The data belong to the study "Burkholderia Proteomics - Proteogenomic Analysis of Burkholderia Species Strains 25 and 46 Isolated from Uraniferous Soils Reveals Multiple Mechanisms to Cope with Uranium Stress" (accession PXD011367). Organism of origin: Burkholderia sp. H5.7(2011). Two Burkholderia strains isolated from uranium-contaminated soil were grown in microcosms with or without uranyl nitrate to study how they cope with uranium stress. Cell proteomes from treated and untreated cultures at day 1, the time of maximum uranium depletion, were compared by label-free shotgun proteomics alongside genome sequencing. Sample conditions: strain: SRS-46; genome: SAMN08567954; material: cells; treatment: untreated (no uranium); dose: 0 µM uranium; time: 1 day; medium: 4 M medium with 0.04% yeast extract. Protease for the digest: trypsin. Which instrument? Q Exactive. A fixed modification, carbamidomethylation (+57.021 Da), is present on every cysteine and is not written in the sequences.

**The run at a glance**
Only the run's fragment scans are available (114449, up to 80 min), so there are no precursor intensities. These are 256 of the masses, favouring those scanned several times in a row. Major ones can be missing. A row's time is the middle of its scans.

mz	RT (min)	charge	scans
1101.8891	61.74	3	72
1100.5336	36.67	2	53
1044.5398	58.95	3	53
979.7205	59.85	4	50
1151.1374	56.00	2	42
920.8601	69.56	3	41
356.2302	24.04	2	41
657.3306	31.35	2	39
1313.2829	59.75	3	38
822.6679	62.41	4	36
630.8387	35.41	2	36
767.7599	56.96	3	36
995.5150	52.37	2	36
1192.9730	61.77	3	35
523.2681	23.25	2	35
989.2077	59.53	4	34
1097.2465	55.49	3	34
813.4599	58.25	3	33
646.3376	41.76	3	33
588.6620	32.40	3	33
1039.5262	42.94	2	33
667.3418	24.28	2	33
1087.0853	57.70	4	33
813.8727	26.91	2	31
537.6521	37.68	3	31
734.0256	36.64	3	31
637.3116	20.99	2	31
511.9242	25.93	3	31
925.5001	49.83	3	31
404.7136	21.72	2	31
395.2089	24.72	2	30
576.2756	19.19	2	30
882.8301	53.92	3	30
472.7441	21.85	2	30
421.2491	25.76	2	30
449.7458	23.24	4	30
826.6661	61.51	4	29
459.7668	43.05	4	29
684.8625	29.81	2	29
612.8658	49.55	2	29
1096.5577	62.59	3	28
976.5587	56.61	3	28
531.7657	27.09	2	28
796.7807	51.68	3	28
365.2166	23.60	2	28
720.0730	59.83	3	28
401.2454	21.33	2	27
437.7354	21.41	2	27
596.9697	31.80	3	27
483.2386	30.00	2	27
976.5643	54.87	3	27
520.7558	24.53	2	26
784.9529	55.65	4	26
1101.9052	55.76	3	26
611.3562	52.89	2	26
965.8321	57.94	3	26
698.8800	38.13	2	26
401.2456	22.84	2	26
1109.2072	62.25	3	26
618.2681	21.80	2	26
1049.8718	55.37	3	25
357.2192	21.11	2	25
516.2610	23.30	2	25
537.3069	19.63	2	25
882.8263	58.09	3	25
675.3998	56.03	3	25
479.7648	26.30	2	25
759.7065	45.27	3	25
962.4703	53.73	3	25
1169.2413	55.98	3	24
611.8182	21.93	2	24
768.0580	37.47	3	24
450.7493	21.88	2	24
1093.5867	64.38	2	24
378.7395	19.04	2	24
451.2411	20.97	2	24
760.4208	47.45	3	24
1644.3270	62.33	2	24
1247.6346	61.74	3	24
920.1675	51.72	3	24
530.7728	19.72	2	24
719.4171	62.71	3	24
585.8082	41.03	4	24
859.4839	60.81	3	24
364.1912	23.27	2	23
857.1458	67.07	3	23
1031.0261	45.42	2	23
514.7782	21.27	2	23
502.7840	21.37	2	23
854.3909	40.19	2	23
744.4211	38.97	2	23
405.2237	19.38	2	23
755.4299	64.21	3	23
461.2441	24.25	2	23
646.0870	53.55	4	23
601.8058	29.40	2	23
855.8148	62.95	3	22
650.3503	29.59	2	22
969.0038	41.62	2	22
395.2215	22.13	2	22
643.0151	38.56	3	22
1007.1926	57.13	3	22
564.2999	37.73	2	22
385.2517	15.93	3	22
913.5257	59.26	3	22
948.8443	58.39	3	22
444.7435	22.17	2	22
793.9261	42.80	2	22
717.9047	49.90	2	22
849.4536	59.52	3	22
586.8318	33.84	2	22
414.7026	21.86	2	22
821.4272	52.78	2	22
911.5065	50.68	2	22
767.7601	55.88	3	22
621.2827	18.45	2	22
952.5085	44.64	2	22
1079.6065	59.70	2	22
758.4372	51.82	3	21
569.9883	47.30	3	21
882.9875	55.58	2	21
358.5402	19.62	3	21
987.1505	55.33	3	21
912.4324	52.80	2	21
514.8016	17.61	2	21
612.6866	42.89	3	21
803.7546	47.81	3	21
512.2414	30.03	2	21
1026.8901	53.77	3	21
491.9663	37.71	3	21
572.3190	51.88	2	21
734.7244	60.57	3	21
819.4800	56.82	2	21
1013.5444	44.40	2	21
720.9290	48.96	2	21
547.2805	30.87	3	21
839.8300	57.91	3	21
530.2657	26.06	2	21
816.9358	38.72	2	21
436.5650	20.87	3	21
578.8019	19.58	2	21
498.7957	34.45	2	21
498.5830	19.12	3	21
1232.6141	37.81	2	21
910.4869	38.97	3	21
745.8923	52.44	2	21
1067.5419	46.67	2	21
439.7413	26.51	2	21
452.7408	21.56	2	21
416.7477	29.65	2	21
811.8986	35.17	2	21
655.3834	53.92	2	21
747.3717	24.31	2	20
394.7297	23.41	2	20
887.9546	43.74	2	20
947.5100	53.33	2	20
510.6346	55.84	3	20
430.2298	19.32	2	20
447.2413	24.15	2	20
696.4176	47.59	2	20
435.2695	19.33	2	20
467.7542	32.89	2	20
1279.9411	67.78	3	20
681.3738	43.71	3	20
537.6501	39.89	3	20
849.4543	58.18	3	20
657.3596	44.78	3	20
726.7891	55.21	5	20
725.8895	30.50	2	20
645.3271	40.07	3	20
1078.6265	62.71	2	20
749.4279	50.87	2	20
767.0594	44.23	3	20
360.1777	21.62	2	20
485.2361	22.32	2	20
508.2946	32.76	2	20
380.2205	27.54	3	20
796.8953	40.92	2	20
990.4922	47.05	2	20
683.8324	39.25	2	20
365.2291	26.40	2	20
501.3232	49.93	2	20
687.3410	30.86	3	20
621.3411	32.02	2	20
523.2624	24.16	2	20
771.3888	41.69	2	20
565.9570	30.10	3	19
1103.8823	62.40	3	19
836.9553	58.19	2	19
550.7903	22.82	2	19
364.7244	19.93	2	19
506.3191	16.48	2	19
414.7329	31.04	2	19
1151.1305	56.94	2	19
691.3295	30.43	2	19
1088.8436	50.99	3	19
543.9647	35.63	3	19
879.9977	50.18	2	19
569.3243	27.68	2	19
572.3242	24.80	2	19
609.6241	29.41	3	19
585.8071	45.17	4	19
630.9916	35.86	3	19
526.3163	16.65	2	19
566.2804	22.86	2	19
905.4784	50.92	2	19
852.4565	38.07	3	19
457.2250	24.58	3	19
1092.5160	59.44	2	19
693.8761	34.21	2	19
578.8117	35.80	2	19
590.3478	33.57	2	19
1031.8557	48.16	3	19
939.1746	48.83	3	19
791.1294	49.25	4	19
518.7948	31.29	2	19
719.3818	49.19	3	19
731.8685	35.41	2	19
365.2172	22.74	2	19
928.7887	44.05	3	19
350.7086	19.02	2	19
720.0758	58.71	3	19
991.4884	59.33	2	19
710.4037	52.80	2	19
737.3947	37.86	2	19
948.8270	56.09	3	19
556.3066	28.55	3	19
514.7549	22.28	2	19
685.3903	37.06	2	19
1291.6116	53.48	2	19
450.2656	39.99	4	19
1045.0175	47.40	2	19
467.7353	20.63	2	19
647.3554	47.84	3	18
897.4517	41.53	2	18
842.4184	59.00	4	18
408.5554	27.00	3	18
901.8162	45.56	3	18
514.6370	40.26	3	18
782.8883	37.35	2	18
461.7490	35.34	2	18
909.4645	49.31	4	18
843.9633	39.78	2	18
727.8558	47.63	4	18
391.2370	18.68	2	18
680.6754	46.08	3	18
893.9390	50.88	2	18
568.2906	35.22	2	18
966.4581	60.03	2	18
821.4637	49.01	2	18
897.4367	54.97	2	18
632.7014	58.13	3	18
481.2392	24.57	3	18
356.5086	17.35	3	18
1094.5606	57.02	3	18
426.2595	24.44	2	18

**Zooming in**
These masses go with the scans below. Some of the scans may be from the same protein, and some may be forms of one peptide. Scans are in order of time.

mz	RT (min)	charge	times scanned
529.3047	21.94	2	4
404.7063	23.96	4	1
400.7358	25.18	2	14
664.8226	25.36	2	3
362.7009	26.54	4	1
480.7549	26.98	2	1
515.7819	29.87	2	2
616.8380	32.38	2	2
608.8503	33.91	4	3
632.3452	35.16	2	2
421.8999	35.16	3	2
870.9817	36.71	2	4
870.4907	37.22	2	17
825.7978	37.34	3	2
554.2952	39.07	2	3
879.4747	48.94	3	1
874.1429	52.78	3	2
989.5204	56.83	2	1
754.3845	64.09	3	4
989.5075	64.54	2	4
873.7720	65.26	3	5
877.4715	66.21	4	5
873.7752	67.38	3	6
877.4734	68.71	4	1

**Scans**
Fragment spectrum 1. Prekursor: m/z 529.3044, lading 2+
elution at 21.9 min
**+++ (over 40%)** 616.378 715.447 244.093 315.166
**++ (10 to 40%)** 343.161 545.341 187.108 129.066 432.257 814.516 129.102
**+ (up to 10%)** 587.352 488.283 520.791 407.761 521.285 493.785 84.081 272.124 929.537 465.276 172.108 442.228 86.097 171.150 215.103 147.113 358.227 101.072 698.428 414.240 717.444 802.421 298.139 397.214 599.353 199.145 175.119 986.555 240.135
Assignments: 147.11 y1 | 432.26 y3 | 545.34 y4 | 616.38 y5 | 715.45 y6 | 358.23 y6^2+ | 814.52 y7 | 407.76 y7^2+ | 929.54 y8 | 465.28 y8^2+ | 986.56 y9 | 493.79 y9^2+ | 129.07 b2 | 244.09 b3 | 343.16 b4 | 442.23 b5 | 129.10 y1-H2O | 599.35 y5-NH3 | 101.07 a2 | 315.17 a4 | 520.79 parent-NH3^2+ | 171.15 VV-CO internal | 187.11 DV-CO internal | 199.15 VV internal | 215.10 DV internal | 272.12 GDV internal | 84.08 imm K-NH3 | 86.10 imm L/I
What it could be:
* AGDVVAIREK | confident, 99%

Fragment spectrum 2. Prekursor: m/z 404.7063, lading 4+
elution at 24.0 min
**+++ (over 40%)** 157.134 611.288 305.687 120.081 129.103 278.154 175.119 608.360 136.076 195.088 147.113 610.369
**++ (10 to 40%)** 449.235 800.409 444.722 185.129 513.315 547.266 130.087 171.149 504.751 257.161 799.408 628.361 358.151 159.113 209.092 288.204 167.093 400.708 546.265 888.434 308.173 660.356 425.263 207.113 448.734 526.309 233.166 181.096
Assignments: 147.11 y1 | 278.15 y2 | 888.43 y8 | 444.72 y8^2+ | 308.17 b3 | 129.10 y1-H2O | 130.09 y1-NH3 | 611.29 b6-H2O | 358.15 GHY internal | 136.08 imm Y
What it could be:
* IGHYASVGGRPQDMK | probable, 90%

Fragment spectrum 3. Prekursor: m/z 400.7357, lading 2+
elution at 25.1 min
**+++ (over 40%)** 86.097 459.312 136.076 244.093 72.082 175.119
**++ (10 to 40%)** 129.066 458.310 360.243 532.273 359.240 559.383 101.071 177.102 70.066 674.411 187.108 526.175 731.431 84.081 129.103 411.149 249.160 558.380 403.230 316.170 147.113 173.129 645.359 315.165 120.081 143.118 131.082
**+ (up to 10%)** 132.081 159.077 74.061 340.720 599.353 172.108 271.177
Compared with scan 1, this peptide measures about 257.14 Da lighter. Shared peaks include scan 1's b2 and b3. Shifted by that mass: that scan's y3 to 175.12 (y1 here), y5 to 359.24 (y3 here), y6 to 458.31 (y4 here).
Assignments: 175.12 y1 | 359.24 y3 | 458.31 y4 | 129.07 b2 | 244.09 b3 | 271.18 y2-NH3 | 101.07 a2 | 72.08 imm V | 86.10 imm L/I
What it could be:
* AGDVVAIR | confident, 99%

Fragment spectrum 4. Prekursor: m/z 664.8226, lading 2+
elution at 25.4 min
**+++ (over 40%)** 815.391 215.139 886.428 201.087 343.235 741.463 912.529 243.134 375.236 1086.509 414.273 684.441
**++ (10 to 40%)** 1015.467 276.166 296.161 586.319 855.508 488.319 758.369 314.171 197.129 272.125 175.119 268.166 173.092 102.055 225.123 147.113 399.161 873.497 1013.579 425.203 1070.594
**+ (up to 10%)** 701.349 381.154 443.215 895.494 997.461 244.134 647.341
Assignments: 147.11 y1 | 343.24 y3 | 414.27 y4 | 586.32 y6 | 701.35 y7 | 758.37 y8 | 815.39 y9 | 886.43 y10 | 1015.47 y11 | 1086.51 y12 | 243.13 b2 | 314.17 b3 | 443.22 b4 | 997.46 y11-H2O | 225.12 b2-H2O | 296.16 b3-H2O | 425.20 b4-H2O | 102.06 a1 | 215.14 a2 | 173.09 AE-CO internal | 197.13 PV internal | 201.09 AE internal | 268.17 APV internal | 272.13 AEA internal
What it could be:
* ELAEAGGDGDAPVK | confident, 99%

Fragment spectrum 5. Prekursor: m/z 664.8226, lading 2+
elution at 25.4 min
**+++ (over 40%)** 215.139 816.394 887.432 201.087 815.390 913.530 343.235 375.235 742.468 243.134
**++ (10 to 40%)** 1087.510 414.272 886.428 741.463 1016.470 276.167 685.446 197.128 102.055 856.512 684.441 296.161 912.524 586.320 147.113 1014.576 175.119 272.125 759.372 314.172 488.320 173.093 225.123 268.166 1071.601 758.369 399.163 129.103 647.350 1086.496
Same precursor as scan 4 and at about the same time. Recurring here: that scan's b3, y1, y3, y4, y6, y8, y9 and y10.
Assignments: 147.11 y1 | 343.24 y3 | 414.27 y4 | 586.32 y6 | 758.37 y8 | 815.39 y9 | 886.43 y10 | 243.13 b2 | 314.17 b3 | 129.10 y1-H2O | 225.12 b2-H2O | 296.16 b3-H2O | 102.06 a1 | 215.14 a2 | 268.17 APV internal | 272.13 AEA internal
What it could be:
* ELAEAGGDGDAPVK | confident, 99%

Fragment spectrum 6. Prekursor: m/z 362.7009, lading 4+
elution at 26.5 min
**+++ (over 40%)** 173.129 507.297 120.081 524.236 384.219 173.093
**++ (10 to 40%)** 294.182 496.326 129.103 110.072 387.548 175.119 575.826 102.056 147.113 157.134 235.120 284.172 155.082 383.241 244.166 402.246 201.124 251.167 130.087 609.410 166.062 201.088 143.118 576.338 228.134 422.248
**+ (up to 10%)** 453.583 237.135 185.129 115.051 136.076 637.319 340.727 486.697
Assignments: 175.12 y1 | 251.17 y4^2+ | 422.25 y7^2+ | 507.30 y9^2+ | 575.83 y10^2+ | 384.22 y10^3+ | 201.09 b2 | 173.09 a2 | 102.06 imm E | 110.07 imm H
What it could be:
* AEPHGINVEGLRR | confident, 99%

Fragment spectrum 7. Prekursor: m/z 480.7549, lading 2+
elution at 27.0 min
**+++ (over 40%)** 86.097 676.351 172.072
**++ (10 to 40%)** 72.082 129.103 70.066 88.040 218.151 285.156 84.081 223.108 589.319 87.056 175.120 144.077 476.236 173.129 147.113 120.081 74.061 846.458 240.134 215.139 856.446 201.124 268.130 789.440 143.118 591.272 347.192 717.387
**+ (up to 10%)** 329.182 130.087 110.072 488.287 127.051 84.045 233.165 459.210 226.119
Assignments: 147.11 y1 | 218.15 y2 | 347.19 y3 | 476.24 y4 | 589.32 y5 | 676.35 y6 | 789.44 y7 | 846.46 y8 | 172.07 b2 | 285.16 b3 | 129.10 y1-H2O | 130.09 y1-NH3 | 201.12 y2-NH3 | 329.18 y3-H2O | 459.21 y4-NH3 | 268.13 b3-NH3 | 87.06 a1 | 144.08 a2 | 84.05 imm E-H2O | 84.08 imm K-NH3 | 86.10 imm L/I
What it could be:
* NGLSLEEAK | confident, 99%

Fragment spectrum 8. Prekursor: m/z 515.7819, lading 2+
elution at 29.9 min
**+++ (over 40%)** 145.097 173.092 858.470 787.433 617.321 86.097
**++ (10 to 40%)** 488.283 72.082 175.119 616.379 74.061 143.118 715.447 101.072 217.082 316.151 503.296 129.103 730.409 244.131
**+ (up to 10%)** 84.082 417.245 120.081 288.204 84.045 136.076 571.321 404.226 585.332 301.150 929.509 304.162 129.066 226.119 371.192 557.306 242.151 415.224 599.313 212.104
Assignments: 175.12 y1 | 304.16 y2 | 417.25 y3 | 488.28 y4 | 617.32 y5 | 730.41 y6 | 787.43 y7 | 858.47 y8 | 929.51 y9 | 173.09 b2 | 244.13 b3 | 301.15 b4 | 599.31 y5-H2O | 226.12 b3-H2O | 74.06 a1 | 145.10 a2 | 101.07 AG-CO internal | 129.07 AG internal | 242.15 AGL internal | 371.19 AGLE internal | 84.05 imm E-H2O | 86.10 imm L/I
What it could be:
* TAAGLEAIER | confident, 99%
Another precursor seems to contribute: TDVVIVSAAR, charge 2, m/z 515.80; its peaks: 217.08 b2 | 316.15 b3 | 404.23 y4 | 503.30 y5 | 616.38 y6 | 715.45 y7

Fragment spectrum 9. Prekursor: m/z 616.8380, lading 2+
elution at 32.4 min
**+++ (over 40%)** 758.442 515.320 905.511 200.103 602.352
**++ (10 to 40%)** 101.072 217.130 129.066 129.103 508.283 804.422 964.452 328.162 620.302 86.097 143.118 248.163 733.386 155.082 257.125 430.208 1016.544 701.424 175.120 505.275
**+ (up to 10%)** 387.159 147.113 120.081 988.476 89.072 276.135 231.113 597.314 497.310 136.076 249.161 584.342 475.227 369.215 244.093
Assignments: 147.11 y1 | 248.16 y2 | 515.32 y5 | 602.35 y6 | 701.42 y7 | 758.44 y8 | 905.51 y9 | 129.07 b2 | 200.10 b3 | 328.16 b4 | 475.23 b5 | 129.10 y1-H2O | 497.31 y5-H2O | 584.34 y6-H2O | 1016.54 y10-NH3 | 508.28 y10-H2O^2+ | 101.07 a2 | 155.08 PG internal | 257.13 GAQ internal | 276.14 QF internal | 369.22 PGLT internal | 86.10 imm L/I | 120.08 imm F
What it could be:
* AGAQFGVSPGLTK | confident, 99%

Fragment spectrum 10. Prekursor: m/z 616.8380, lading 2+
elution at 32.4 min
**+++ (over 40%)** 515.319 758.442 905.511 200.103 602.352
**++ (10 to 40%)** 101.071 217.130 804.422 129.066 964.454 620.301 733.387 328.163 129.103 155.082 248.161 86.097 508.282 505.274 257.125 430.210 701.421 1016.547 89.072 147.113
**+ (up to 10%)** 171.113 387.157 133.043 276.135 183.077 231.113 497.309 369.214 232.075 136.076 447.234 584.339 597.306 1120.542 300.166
Same precursor as scan 9 and at about the same time. Shared peaks include scan 9's b4, y1, y2, y5, y6, y7, y8 and y9.
Assignments: 147.11 y1 | 248.16 y2 | 515.32 y5 | 602.35 y6 | 701.42 y7 | 758.44 y8 | 905.51 y9 | 129.07 b2 | 200.10 b3 | 328.16 b4 | 129.10 y1-H2O | 497.31 y5-H2O | 584.34 y6-H2O | 1016.55 y10-NH3 | 508.28 y10-H2O^2+ | 101.07 a2 | 300.17 a4 | 155.08 PG internal | 171.11 GL internal | 257.13 GAQ internal | 276.14 QF internal | 369.21 PGLT internal | 86.10 imm L/I
What it could be:
* AGAQFGVSPGLTK | confident, 99%

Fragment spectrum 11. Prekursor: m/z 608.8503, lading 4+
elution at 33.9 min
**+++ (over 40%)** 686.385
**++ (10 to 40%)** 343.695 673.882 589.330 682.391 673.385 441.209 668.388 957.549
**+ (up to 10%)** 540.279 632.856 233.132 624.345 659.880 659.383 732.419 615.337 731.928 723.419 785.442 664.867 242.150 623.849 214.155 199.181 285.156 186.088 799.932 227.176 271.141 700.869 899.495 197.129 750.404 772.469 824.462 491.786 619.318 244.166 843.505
Assignments: 589.33 y5 | 686.39 y6 | 343.70 y6^2+ | 785.44 y7 | 899.50 y8 | 242.15 b2 | 632.86 b12^2+ | 682.39 b13^2+ | 731.93 b14^2+ | 824.46 b16^2+ | 623.85 b12-H2O^2+ | 624.35 b12-NH3^2+ | 673.39 b13-H2O^2+ | 673.88 b13-NH3^2+ | 723.42 b14-NH3^2+ | 214.16 a2 | 186.09 AN internal | 197.13 VP internal | 271.14 VNG internal | 285.16 VAN internal | 441.21 PSQQ internal | 540.28 PSQQV internal
What it could be:
* QLVSHKSITVNGVVANVPSQQVK | probable, 90%

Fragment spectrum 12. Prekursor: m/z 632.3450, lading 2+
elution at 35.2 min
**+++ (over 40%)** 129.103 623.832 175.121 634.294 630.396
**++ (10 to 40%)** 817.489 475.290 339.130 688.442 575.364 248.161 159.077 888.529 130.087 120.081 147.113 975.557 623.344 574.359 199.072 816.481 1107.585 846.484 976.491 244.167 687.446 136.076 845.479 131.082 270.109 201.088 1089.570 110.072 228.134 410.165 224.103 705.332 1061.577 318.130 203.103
Assignments: 175.12 y1 | 630.40 y6 | 1107.59 y11 | 634.29 b6 | 705.33 b7 | 976.49 b10 | 1089.57 b11 | 1061.58 a11 | 623.34 parent-H2O^2+ | 623.83 parent-NH3^2+ | 120.08 imm F
What it could be:
* RGFSADAISALR | probable, 90%

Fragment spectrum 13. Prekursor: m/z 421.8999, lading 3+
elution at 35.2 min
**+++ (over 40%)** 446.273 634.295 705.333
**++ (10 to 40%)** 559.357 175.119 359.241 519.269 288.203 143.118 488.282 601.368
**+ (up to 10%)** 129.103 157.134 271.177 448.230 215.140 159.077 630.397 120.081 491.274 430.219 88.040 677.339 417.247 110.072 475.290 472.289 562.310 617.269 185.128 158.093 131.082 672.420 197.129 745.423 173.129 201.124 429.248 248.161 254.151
The same neutral mass as scan 12, at another charge and at about the same time. The peaks in common include scan 12's b6, b7, y1 and y6.
Assignments: 175.12 y1 | 288.20 y2 | 359.24 y3 | 446.27 y4 | 559.36 y5 | 630.40 y6 | 745.42 y7 | 448.23 b4 | 519.27 b5 | 634.30 b6 | 705.33 b7 | 158.09 y1-NH3 | 271.18 y2-NH3 | 429.25 y4-NH3 | 430.22 b4-H2O | 617.27 b6-NH3 | 491.27 a5 | 677.34 a7 | 131.08 SA-CO internal | 157.13 AI-CO internal | 159.08 SA internal | 173.13 IS-CO internal | 185.13 AI internal | 201.12 IS internal | 88.04 imm D | 120.08 imm F
What it could be:
* RGFSADAISALR | confident, 99%

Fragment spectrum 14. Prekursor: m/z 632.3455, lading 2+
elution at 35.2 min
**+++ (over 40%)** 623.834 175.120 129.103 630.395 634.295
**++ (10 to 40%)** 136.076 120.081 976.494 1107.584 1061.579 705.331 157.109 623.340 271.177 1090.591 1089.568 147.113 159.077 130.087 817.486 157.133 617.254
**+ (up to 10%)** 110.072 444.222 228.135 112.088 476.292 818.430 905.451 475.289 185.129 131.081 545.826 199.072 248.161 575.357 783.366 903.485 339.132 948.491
The same precursor as scan 12 and at about the same time. Shared peaks include scan 12's b6, b7, b10, b11, y1, y6 and y11.
Assignments: 175.12 y1 | 630.40 y6 | 903.49 y9 | 1107.58 y11 | 634.30 b6 | 705.33 b7 | 818.43 b8 | 905.45 b9 | 976.49 b10 | 1089.57 b11 | 157.11 y1-H2O | 271.18 y2-NH3 | 444.22 b9-H2O^2+ | 948.49 a10 | 1061.58 a11 | 623.34 parent-H2O^2+ | 623.83 parent-NH3^2+ | 131.08 SA-CO internal | 157.13 AI-CO internal | 159.08 SA internal | 185.13 AI internal | 112.09 imm R-NH3 | 120.08 imm F
What it could be:
* RGFSADAISALR | confident, 99%

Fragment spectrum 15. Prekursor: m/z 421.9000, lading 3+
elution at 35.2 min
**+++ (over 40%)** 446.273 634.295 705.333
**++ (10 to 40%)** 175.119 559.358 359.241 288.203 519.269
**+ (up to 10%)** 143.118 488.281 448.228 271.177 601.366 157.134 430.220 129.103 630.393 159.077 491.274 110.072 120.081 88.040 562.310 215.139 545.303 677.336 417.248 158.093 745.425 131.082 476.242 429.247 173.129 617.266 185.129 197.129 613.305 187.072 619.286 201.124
Same precursor as scan 13 and at about the same time. Shared peaks include scan 13's b7, y1, y2, y3, y4, y5, y6 and y7.
Assignments: 175.12 y1 | 288.20 y2 | 359.24 y3 | 446.27 y4 | 559.36 y5 | 630.39 y6 | 745.43 y7 | 448.23 b4 | 519.27 b5 | 634.30 b6 | 705.33 b7 | 158.09 y1-NH3 | 271.18 y2-NH3 | 429.25 y4-NH3 | 430.22 b4-H2O | 617.27 b6-NH3 | 491.27 a5 | 677.34 a7 | 131.08 SA-CO internal | 157.13 AI-CO internal | 159.08 SA internal | 173.13 IS-CO internal | 185.13 AI internal | 187.07 AD internal | 201.12 IS internal | 88.04 imm D | 120.08 imm F
What it could be:
* RGFSADAISALR | confident, 99%

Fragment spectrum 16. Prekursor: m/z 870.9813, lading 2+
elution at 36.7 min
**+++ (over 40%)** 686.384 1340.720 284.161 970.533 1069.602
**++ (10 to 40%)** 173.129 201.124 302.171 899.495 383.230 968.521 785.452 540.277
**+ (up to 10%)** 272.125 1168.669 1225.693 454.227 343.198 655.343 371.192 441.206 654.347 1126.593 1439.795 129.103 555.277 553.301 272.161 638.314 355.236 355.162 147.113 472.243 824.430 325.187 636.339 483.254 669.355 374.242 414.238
Compared with scan 11, this peptide measures about 691.42 Da lighter. The peaks in common include that scan's y6, y7 and y8.
Assignments: 147.11 y1 | 374.24 y3 | 686.38 y6 | 785.45 y7 | 899.50 y8 | 970.53 y9 | 1069.60 y10 | 1168.67 y11 | 1225.69 y12 | 1340.72 y13 | 1439.80 y14 | 201.12 b2 | 302.17 b3 | 129.10 y1-H2O | 669.36 y6-NH3 | 284.16 b3-H2O | 383.23 b4-H2O | 555.28 b6-H2O | 654.35 b7-H2O | 173.13 a2 | 272.13 VN[Deamidated]G internal | 371.19 VN[Deamidated]GV internal | 441.21 PSQQ internal | 540.28 PSQQV internal
What it could be:
* SITVN[Deamidated]GVVANVPSQQVK | confident, 99%

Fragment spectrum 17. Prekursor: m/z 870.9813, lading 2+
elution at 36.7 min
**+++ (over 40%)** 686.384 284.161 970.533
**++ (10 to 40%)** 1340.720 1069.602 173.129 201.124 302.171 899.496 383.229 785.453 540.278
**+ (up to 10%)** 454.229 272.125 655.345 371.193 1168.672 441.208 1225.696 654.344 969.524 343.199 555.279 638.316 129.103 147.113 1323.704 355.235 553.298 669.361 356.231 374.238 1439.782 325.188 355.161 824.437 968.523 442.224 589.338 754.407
Same precursor as scan 16 and at about the same time. Recurring here: that scan's y7, y8, y9, y10, y11, y12, y13 and y14.
Assignments: 147.11 y1 | 374.24 y3 | 686.38 y6 | 785.45 y7 | 899.50 y8 | 970.53 y9 | 1069.60 y10 | 1168.67 y11 | 1225.70 y12 | 1340.72 y13 | 1439.78 y14 | 201.12 b2 | 302.17 b3 | 129.10 y1-H2O | 356.23 y3-H2O | 669.36 y6-NH3 | 1323.70 y13-NH3 | 284.16 b3-H2O | 383.23 b4-H2O | 555.28 b6-H2O | 654.34 b7-H2O | 173.13 a2 | 272.13 VN[Deamidated]G internal | 371.19 VN[Deamidated]GV internal | 441.21 PSQQ internal | 540.28 PSQQV internal
What it could be:
* SITVN[Deamidated]GVVANVPSQQVK | confident, 99%

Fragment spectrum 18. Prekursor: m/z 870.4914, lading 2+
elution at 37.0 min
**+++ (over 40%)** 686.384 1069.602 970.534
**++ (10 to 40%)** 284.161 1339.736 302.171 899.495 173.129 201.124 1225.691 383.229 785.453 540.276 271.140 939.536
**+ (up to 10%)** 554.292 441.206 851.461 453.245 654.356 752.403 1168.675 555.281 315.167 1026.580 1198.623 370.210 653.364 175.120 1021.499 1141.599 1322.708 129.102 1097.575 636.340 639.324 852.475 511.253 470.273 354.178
Against scan 16, this peptide measures about 0.98 Da lighter. Recurring here: that scan's b3, y6, y7, y8, y9, y10, y11 and y12. Shifted by that mass: scan 16's y13 to 1339.74.
Assignments: 686.38 y6 | 785.45 y7 | 899.50 y8 | 970.53 y9 | 1069.60 y10 | 1168.68 y11 | 1225.69 y12 | 1339.74 y13 | 201.12 b2 | 302.17 b3 | 129.10 y1-H2O | 1322.71 y13-NH3 | 284.16 b3-H2O | 383.23 b4-H2O | 554.29 b6-H2O | 555.28 b6-NH3 | 653.36 b7-H2O | 173.13 a2 | 271.14 VNG internal | 315.17 TVN internal | 370.21 VNGV internal | 441.21 PSQQ internal | 540.28 PSQQV internal
What it could be:
* SITVNGVVANVPSQQVK | confident, 99%

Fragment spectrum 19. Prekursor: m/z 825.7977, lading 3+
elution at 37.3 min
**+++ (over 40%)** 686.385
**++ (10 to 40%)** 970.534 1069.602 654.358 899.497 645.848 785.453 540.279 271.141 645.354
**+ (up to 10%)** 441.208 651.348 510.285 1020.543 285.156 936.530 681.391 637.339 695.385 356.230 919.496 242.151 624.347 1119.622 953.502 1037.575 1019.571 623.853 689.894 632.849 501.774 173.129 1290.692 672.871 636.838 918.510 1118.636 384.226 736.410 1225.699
Compared with scan 11, the neutral mass is about 43.00 Da heavier. Recurring here: scan 11's b2, y6, y7 and y8. Moved by the same mass, divided by the ion's charge: that scan's b12^2+ to 654.36.
Assignments: 686.39 y6 | 785.45 y7 | 899.50 y8 | 970.53 y9 | 1069.60 y10 | 1225.70 y12 | 242.15 b2 | 736.41 b6 | 936.53 b8 | 1037.58 b9 | 654.36 b12^2+ | 356.23 y3-H2O | 384.23 y7-H2O^2+ | 953.50 y9-NH3 | 918.51 b8-H2O | 919.50 b8-NH3 | 1019.57 b9-H2O | 1020.54 b9-NH3 | 510.29 b9-H2O^2+ | 1118.64 b10-H2O | 1119.62 b10-NH3 | 1290.69 b12-NH3 | 645.35 b12-H2O^2+ | 645.85 b12-NH3^2+ | 695.39 b13-NH3^2+ | 271.14 VNG internal | 285.16 VAN internal | 441.21 PSQQ internal | 540.28 PSQQV internal
What it could be:
* QLVSHK[Carbamyl]SITVNGVVANVPSQQVK | probable, 85%
* [Carbamyl]-QLVSHKSITVNGVVANVPSQQVK | unlikely, 5%

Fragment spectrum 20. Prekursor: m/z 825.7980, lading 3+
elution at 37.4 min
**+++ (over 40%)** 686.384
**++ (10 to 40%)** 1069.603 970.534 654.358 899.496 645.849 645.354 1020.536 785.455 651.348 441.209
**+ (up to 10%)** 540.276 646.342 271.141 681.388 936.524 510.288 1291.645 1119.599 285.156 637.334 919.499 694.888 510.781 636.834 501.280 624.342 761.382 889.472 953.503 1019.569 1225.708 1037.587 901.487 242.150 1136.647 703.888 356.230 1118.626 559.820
Same precursor as scan 19 and at about the same time. Shared peaks include that scan's b8, b9, b12^2+, y6, y7, y8, y9 and y10.
Assignments: 686.38 y6 | 785.46 y7 | 899.50 y8 | 970.53 y9 | 1069.60 y10 | 242.15 b2 | 936.52 b8 | 1037.59 b9 | 1136.65 b10 | 654.36 b12^2+ | 703.89 b13^2+ | 356.23 y3-H2O | 953.50 y9-NH3 | 919.50 b8-NH3 | 1019.57 b9-H2O | 510.29 b9-H2O^2+ | 510.78 b9-NH3^2+ | 1118.63 b10-H2O | 559.82 b10-H2O^2+ | 645.35 b12-H2O^2+ | 645.85 b12-NH3^2+ | 694.89 b13-H2O^2+ | 271.14 VNG internal | 285.16 VAN internal | 441.21 PSQQ internal | 540.28 PSQQV internal
What it could be:
* QLVSHK[Carbamyl]SITVNGVVANVPSQQVK | probable, 85%

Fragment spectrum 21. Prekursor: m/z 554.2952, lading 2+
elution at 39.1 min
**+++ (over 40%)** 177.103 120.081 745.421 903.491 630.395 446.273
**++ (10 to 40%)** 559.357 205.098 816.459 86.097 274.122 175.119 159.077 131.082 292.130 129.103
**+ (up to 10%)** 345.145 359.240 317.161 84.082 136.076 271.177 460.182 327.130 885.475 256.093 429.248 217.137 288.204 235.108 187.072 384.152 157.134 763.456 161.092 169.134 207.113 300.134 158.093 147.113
Relative to scan 14, this peptide measures about 156.10 Da lighter. Shared peaks include scan 14's y1, y6 and y9.
Assignments: 175.12 y1 | 288.20 y2 | 359.24 y3 | 446.27 y4 | 559.36 y5 | 630.40 y6 | 745.42 y7 | 816.46 y8 | 903.49 y9 | 205.10 b2 | 292.13 b3 | 158.09 y1-NH3 | 271.18 y2-NH3 | 429.25 y4-NH3 | 885.48 y9-H2O | 274.12 b3-H2O | 460.18 b5-H2O | 177.10 a2 | 131.08 SA-CO internal | 159.08 SA internal | 187.07 AD internal | 207.11 FS-CO internal | 235.11 FS internal | 86.10 imm L/I | 120.08 imm F
What it could be:
* GFSADAISALR | confident, 99%

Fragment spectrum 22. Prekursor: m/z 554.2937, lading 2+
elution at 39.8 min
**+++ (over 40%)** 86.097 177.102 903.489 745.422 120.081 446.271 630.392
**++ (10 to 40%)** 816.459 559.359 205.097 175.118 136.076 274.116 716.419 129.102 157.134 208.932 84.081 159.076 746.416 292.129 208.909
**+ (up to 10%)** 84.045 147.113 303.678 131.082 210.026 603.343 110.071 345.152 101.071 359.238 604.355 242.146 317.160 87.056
The same precursor as scan 21. Recurring here: that scan's y1, y3, y4, y5, y6, y7, y8 and y9.
Assignments: 175.12 y1 | 359.24 y3 | 446.27 y4 | 559.36 y5 | 630.39 y6 | 745.42 y7 | 816.46 y8 | 903.49 y9 | 205.10 b2 | 292.13 b3 | 274.12 b3-H2O | 345.15 b4-H2O | 177.10 a2 | 131.08 SA-CO internal | 159.08 SA internal | 86.10 imm L/I | 120.08 imm F
What it could be:
* GFSADAISALR | confident, 99%

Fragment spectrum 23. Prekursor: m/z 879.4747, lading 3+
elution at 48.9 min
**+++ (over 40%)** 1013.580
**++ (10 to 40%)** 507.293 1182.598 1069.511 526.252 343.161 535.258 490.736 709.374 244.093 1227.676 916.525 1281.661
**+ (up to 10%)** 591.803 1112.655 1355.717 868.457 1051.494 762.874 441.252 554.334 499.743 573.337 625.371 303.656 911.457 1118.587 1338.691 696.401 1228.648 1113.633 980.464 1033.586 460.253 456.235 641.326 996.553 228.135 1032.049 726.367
Assignments: 460.25 y5 | 573.34 y6 | 916.53 y9 | 1013.58 y10 | 507.29 y10^2+ | 1112.66 y11 | 1227.68 y12 | 1355.72 y13 | 726.37 b7 | 911.46 b10 | 499.74 b11^2+ | 1069.51 b12 | 535.26 b12^2+ | 1182.60 b13 | 591.80 b13^2+ | 1281.66 b14 | 641.33 b14^2+ | 762.87 b16^2+ | 996.55 y10-NH3 | 1338.69 y13-NH3 | 980.46 b11-H2O | 490.74 b11-H2O^2+ | 1051.49 b12-H2O | 526.25 b12-H2O^2+ | 228.14 VQ internal | 244.09 QD internal | 343.16 VQD internal | 441.25 VPPF internal | 554.33 PPFVI internal | 625.37 PPFVIA internal
What it could be:
* IGAH[Oxidation]AM[Oxidation]LGGASALVQDVPPFVIAAGNK | unlikely, 35%

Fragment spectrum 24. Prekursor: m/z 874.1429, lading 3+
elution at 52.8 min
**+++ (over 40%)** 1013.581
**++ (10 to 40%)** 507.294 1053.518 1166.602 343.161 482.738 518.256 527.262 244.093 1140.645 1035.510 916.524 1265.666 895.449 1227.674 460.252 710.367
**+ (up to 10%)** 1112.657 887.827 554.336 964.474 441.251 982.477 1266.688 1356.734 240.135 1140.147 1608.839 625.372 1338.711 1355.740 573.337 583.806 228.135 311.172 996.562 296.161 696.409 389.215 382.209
Assignments: 389.22 y4 | 460.25 y5 | 573.34 y6 | 916.52 y9 | 1013.58 y10 | 507.29 y10^2+ | 1112.66 y11 | 1227.67 y12 | 1355.74 y13 | 710.37 b7 | 895.45 b10 | 982.48 b11 | 1053.52 b12 | 527.26 b12^2+ | 1166.60 b13 | 583.81 b13^2+ | 1265.67 b14 | 996.56 y10-NH3 | 1338.71 y13-NH3 | 964.47 b11-H2O | 482.74 b11-H2O^2+ | 1035.51 b12-H2O | 518.26 b12-H2O^2+ | 228.14 VQ internal | 244.09 QD internal | 343.16 VQD internal | 441.25 VPPF internal | 554.34 PPFVI internal | 625.37 PPFVIA internal | 1356.73 y13 13C
What it could be:
* IGAHAM[Oxidation]LGGASALVQDVPPFVIAAGNK | confident, 99%

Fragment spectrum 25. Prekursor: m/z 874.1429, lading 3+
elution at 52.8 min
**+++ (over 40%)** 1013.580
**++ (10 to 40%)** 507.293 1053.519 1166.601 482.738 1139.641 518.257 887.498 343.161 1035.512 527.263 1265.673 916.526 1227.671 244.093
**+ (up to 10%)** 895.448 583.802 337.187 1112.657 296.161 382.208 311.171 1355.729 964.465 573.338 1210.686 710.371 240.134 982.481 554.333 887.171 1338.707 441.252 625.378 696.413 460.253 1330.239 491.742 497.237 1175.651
The same precursor as scan 24 and at about the same time. Shared peaks include that scan's y5, y6, y9, y10, y10^2+, y11, y12 and y13.
Assignments: 460.25 y5 | 573.34 y6 | 916.53 y9 | 1013.58 y10 | 507.29 y10^2+ | 1112.66 y11 | 1227.67 y12 | 1355.73 y13 | 710.37 b7 | 895.45 b10 | 982.48 b11 | 491.74 b11^2+ | 1053.52 b12 | 527.26 b12^2+ | 1166.60 b13 | 583.80 b13^2+ | 1265.67 b14 | 1338.71 y13-NH3 | 964.47 b11-H2O | 482.74 b11-H2O^2+ | 1035.51 b12-H2O | 518.26 b12-H2O^2+ | 244.09 QD internal | 343.16 VQD internal | 441.25 VPPF internal | 554.33 PPFVI internal
What it could be:
* IGAHAM[Oxidation]LGGASALVQDVPPFVIAAGNK | probable, 90%

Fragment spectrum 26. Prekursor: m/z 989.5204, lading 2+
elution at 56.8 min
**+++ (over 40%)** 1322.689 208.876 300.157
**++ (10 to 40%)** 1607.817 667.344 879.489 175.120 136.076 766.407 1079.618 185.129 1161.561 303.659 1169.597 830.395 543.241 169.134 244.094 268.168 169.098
Assignments: 175.12 y1 | 667.34 y5 | 766.41 y6 | 879.49 y7 | 1079.62 y9 | 1322.69 y11 | 1607.82 y14 | 300.16 b3 | 543.24 b6 | 185.13 IA internal | 244.09 NE internal | 136.08 imm Y
What it could be:
* ADIAGDINESLIVELYSR | confident, 99%

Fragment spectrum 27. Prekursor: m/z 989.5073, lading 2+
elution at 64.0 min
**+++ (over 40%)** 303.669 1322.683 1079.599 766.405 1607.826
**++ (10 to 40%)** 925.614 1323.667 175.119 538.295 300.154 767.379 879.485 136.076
The same precursor as scan 26, but 7 min later. The peaks in common include that scan's b3, y1, y6, y7, y9, y11 and y14.
Assignments: 175.12 y1 | 538.30 y4 | 766.41 y6 | 879.49 y7 | 1079.60 y9 | 1322.68 y11 | 1607.83 y14 | 300.15 b3 | 767.38 y13-NH3^2+ | 136.08 imm Y
What it could be:
* ADIAGDINESLIVELYSR | probable, 90%

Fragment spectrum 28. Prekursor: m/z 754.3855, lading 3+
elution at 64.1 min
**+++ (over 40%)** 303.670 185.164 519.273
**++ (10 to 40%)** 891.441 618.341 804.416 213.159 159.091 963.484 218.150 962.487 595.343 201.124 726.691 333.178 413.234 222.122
Assignments: 218.15 y2 | 333.18 y3 | 519.27 y5 | 618.34 y6 | 804.42 y7 | 891.44 y8 | 962.49 y9 | 213.16 b2 | 413.23 b4 | 201.12 y2-NH3 | 595.34 b6-H2O | 185.16 a2 | 159.09 imm W | 963.48 y9 13C
What it could be:
* IVEALSLAEQGGMASWVSVDAK | probable, 90%

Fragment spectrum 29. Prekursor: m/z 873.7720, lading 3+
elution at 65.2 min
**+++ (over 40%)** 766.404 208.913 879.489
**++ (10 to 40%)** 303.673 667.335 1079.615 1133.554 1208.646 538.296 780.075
Relative to scan 26, this peptide measures about 641.27 Da heavier. Shared peaks include scan 26's y5, y6 and y7.
Assignments: 538.30 y4 | 667.34 y5 | 766.40 y6 | 879.49 y7 | 1208.65 y10
What it could be:
* QMPERADIAGDINESLIVELYSR | probable, 90%

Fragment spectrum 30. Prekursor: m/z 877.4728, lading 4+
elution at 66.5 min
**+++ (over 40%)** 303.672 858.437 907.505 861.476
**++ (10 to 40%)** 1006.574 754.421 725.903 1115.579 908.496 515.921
Assignments: 907.51 y9 | 1006.57 y10 | 725.90 y14^2+ | 754.42 y15^2+ | 861.48 b8
What it could be:
* IHPTAIVEPGAQIDESVEIGPYAIVGPHVTIGAR | possible, 60%

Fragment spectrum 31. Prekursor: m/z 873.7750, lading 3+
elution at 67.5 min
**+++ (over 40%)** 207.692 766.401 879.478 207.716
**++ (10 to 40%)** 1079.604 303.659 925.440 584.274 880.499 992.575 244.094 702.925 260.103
Against scan 26, the neutral mass is about 641.28 Da heavier. Shared peaks include scan 26's y6, y7 and y9.
Assignments: 766.40 y6 | 879.48 y7 | 992.58 y8 | 1079.60 y9 | 260.10 b2
What it could be:
* QMPERADIAGDINESLIVELYSR | possible, 60%

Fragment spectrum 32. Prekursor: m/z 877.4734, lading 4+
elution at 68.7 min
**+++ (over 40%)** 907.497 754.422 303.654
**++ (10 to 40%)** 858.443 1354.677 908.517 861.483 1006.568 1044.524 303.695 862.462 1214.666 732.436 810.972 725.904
Assignments: 907.50 y9 | 1006.57 y10 | 725.90 y14^2+ | 754.42 y15^2+ | 810.97 y16^2+ | 732.44 b7 | 861.48 b8 | 1214.67 b12
What it could be:
* IHPTAIVEPGAQIDESVEIGPYAIVGPHVTIGAR | possible, 60%

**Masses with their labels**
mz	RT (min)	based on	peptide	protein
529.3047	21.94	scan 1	AGDVVAIREK	rpsD
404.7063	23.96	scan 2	IGHYASVGGRPQDMK	lpxA
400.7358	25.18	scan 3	AGDVVAIR	rpsD
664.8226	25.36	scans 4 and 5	ELAEAGGDGDAPVK	lpxA
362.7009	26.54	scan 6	AEPHGINVEGLRR	lpxA
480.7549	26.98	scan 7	NGLSLEEAK	lpxA
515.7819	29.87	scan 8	TAAGLEAIER	eda
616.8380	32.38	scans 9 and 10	AGAQFGVSPGLTK	eda
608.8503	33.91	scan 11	QLVSHKSITVNGVVANVPSQQVK	rpsD
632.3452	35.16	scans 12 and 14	RGFSADAISALR	a variant or close relative of lpxA
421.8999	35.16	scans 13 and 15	RGFSADAISALR	a variant or close relative of lpxA
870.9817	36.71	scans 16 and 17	SITVN[Deamidated]GVVANVPSQQVK	rpsD
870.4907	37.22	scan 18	SITVNGVVANVPSQQVK	rpsD
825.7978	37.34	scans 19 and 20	QLVSHK[Carbamyl]SITVNGVVANVPSQQVK	rpsD
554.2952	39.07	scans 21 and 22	GFSADAISALR	a variant or close relative of lpxA
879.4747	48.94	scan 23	IGAH[Oxidation]AM[Oxidation]LGGASALVQDVPPFVIAAGNK (only a guess)	lpxA, if the peptide is right
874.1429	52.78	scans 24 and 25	IGAHAM[Oxidation]LGGASALVQDVPPFVIAAGNK	lpxA
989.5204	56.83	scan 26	ADIAGDINESLIVELYSR	rpsD
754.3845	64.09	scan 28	IVEALSLAEQGGMASWVSVDAK	rpsD
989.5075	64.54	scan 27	ADIAGDINESLIVELYSR	rpsD
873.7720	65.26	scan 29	QMPERADIAGDINESLIVELYSR	rpsD
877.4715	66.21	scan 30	IHPTAIVEPGAQIDESVEIGPYAIVGPHVTIGAR (uncertain)	lpxA, if the peptide is right
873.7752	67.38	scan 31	QMPERADIAGDINESLIVELYSR (uncertain)	rpsD, if the peptide is right
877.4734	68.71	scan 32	IHPTAIVEPGAQIDESVEIGPYAIVGPHVTIGAR (uncertain)	lpxA, if the peptide is right

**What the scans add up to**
- Scans 1, 3, 11, 16, 17, 18, 19, 20, 26, 27, 28 and 29: 7 peptides of Small ribosomal subunit protein uS4 (rpsD, A0AB74D970, Burkholderia ubonensis). These scans cover residues 117-149, 156-177 and 185-207 of its 207 residues. Scan 31 may belong here too.
- Scans 2, 4, 5, 6, 7, 12, 13, 14, 15, 21, 22, 24 and 25: 7 peptides of Acyl-[acyl-carrier-protein]--UDP-N-acetylglucosamine O-acyltransferase (lpxA, A0A119NKL3, Burkholderia ubonensis) or of its close relatives. Scans 23, 30 and 32 may belong here too.
- Scans 8, 9 and 10: 2 peptides of 2-dehydro-3-deoxy-phosphogluconate aldolase (eda, A0A102PNW3, Burkholderia ubonensis). These scans cover residues 46-55 and 82-94 of its 208 residues.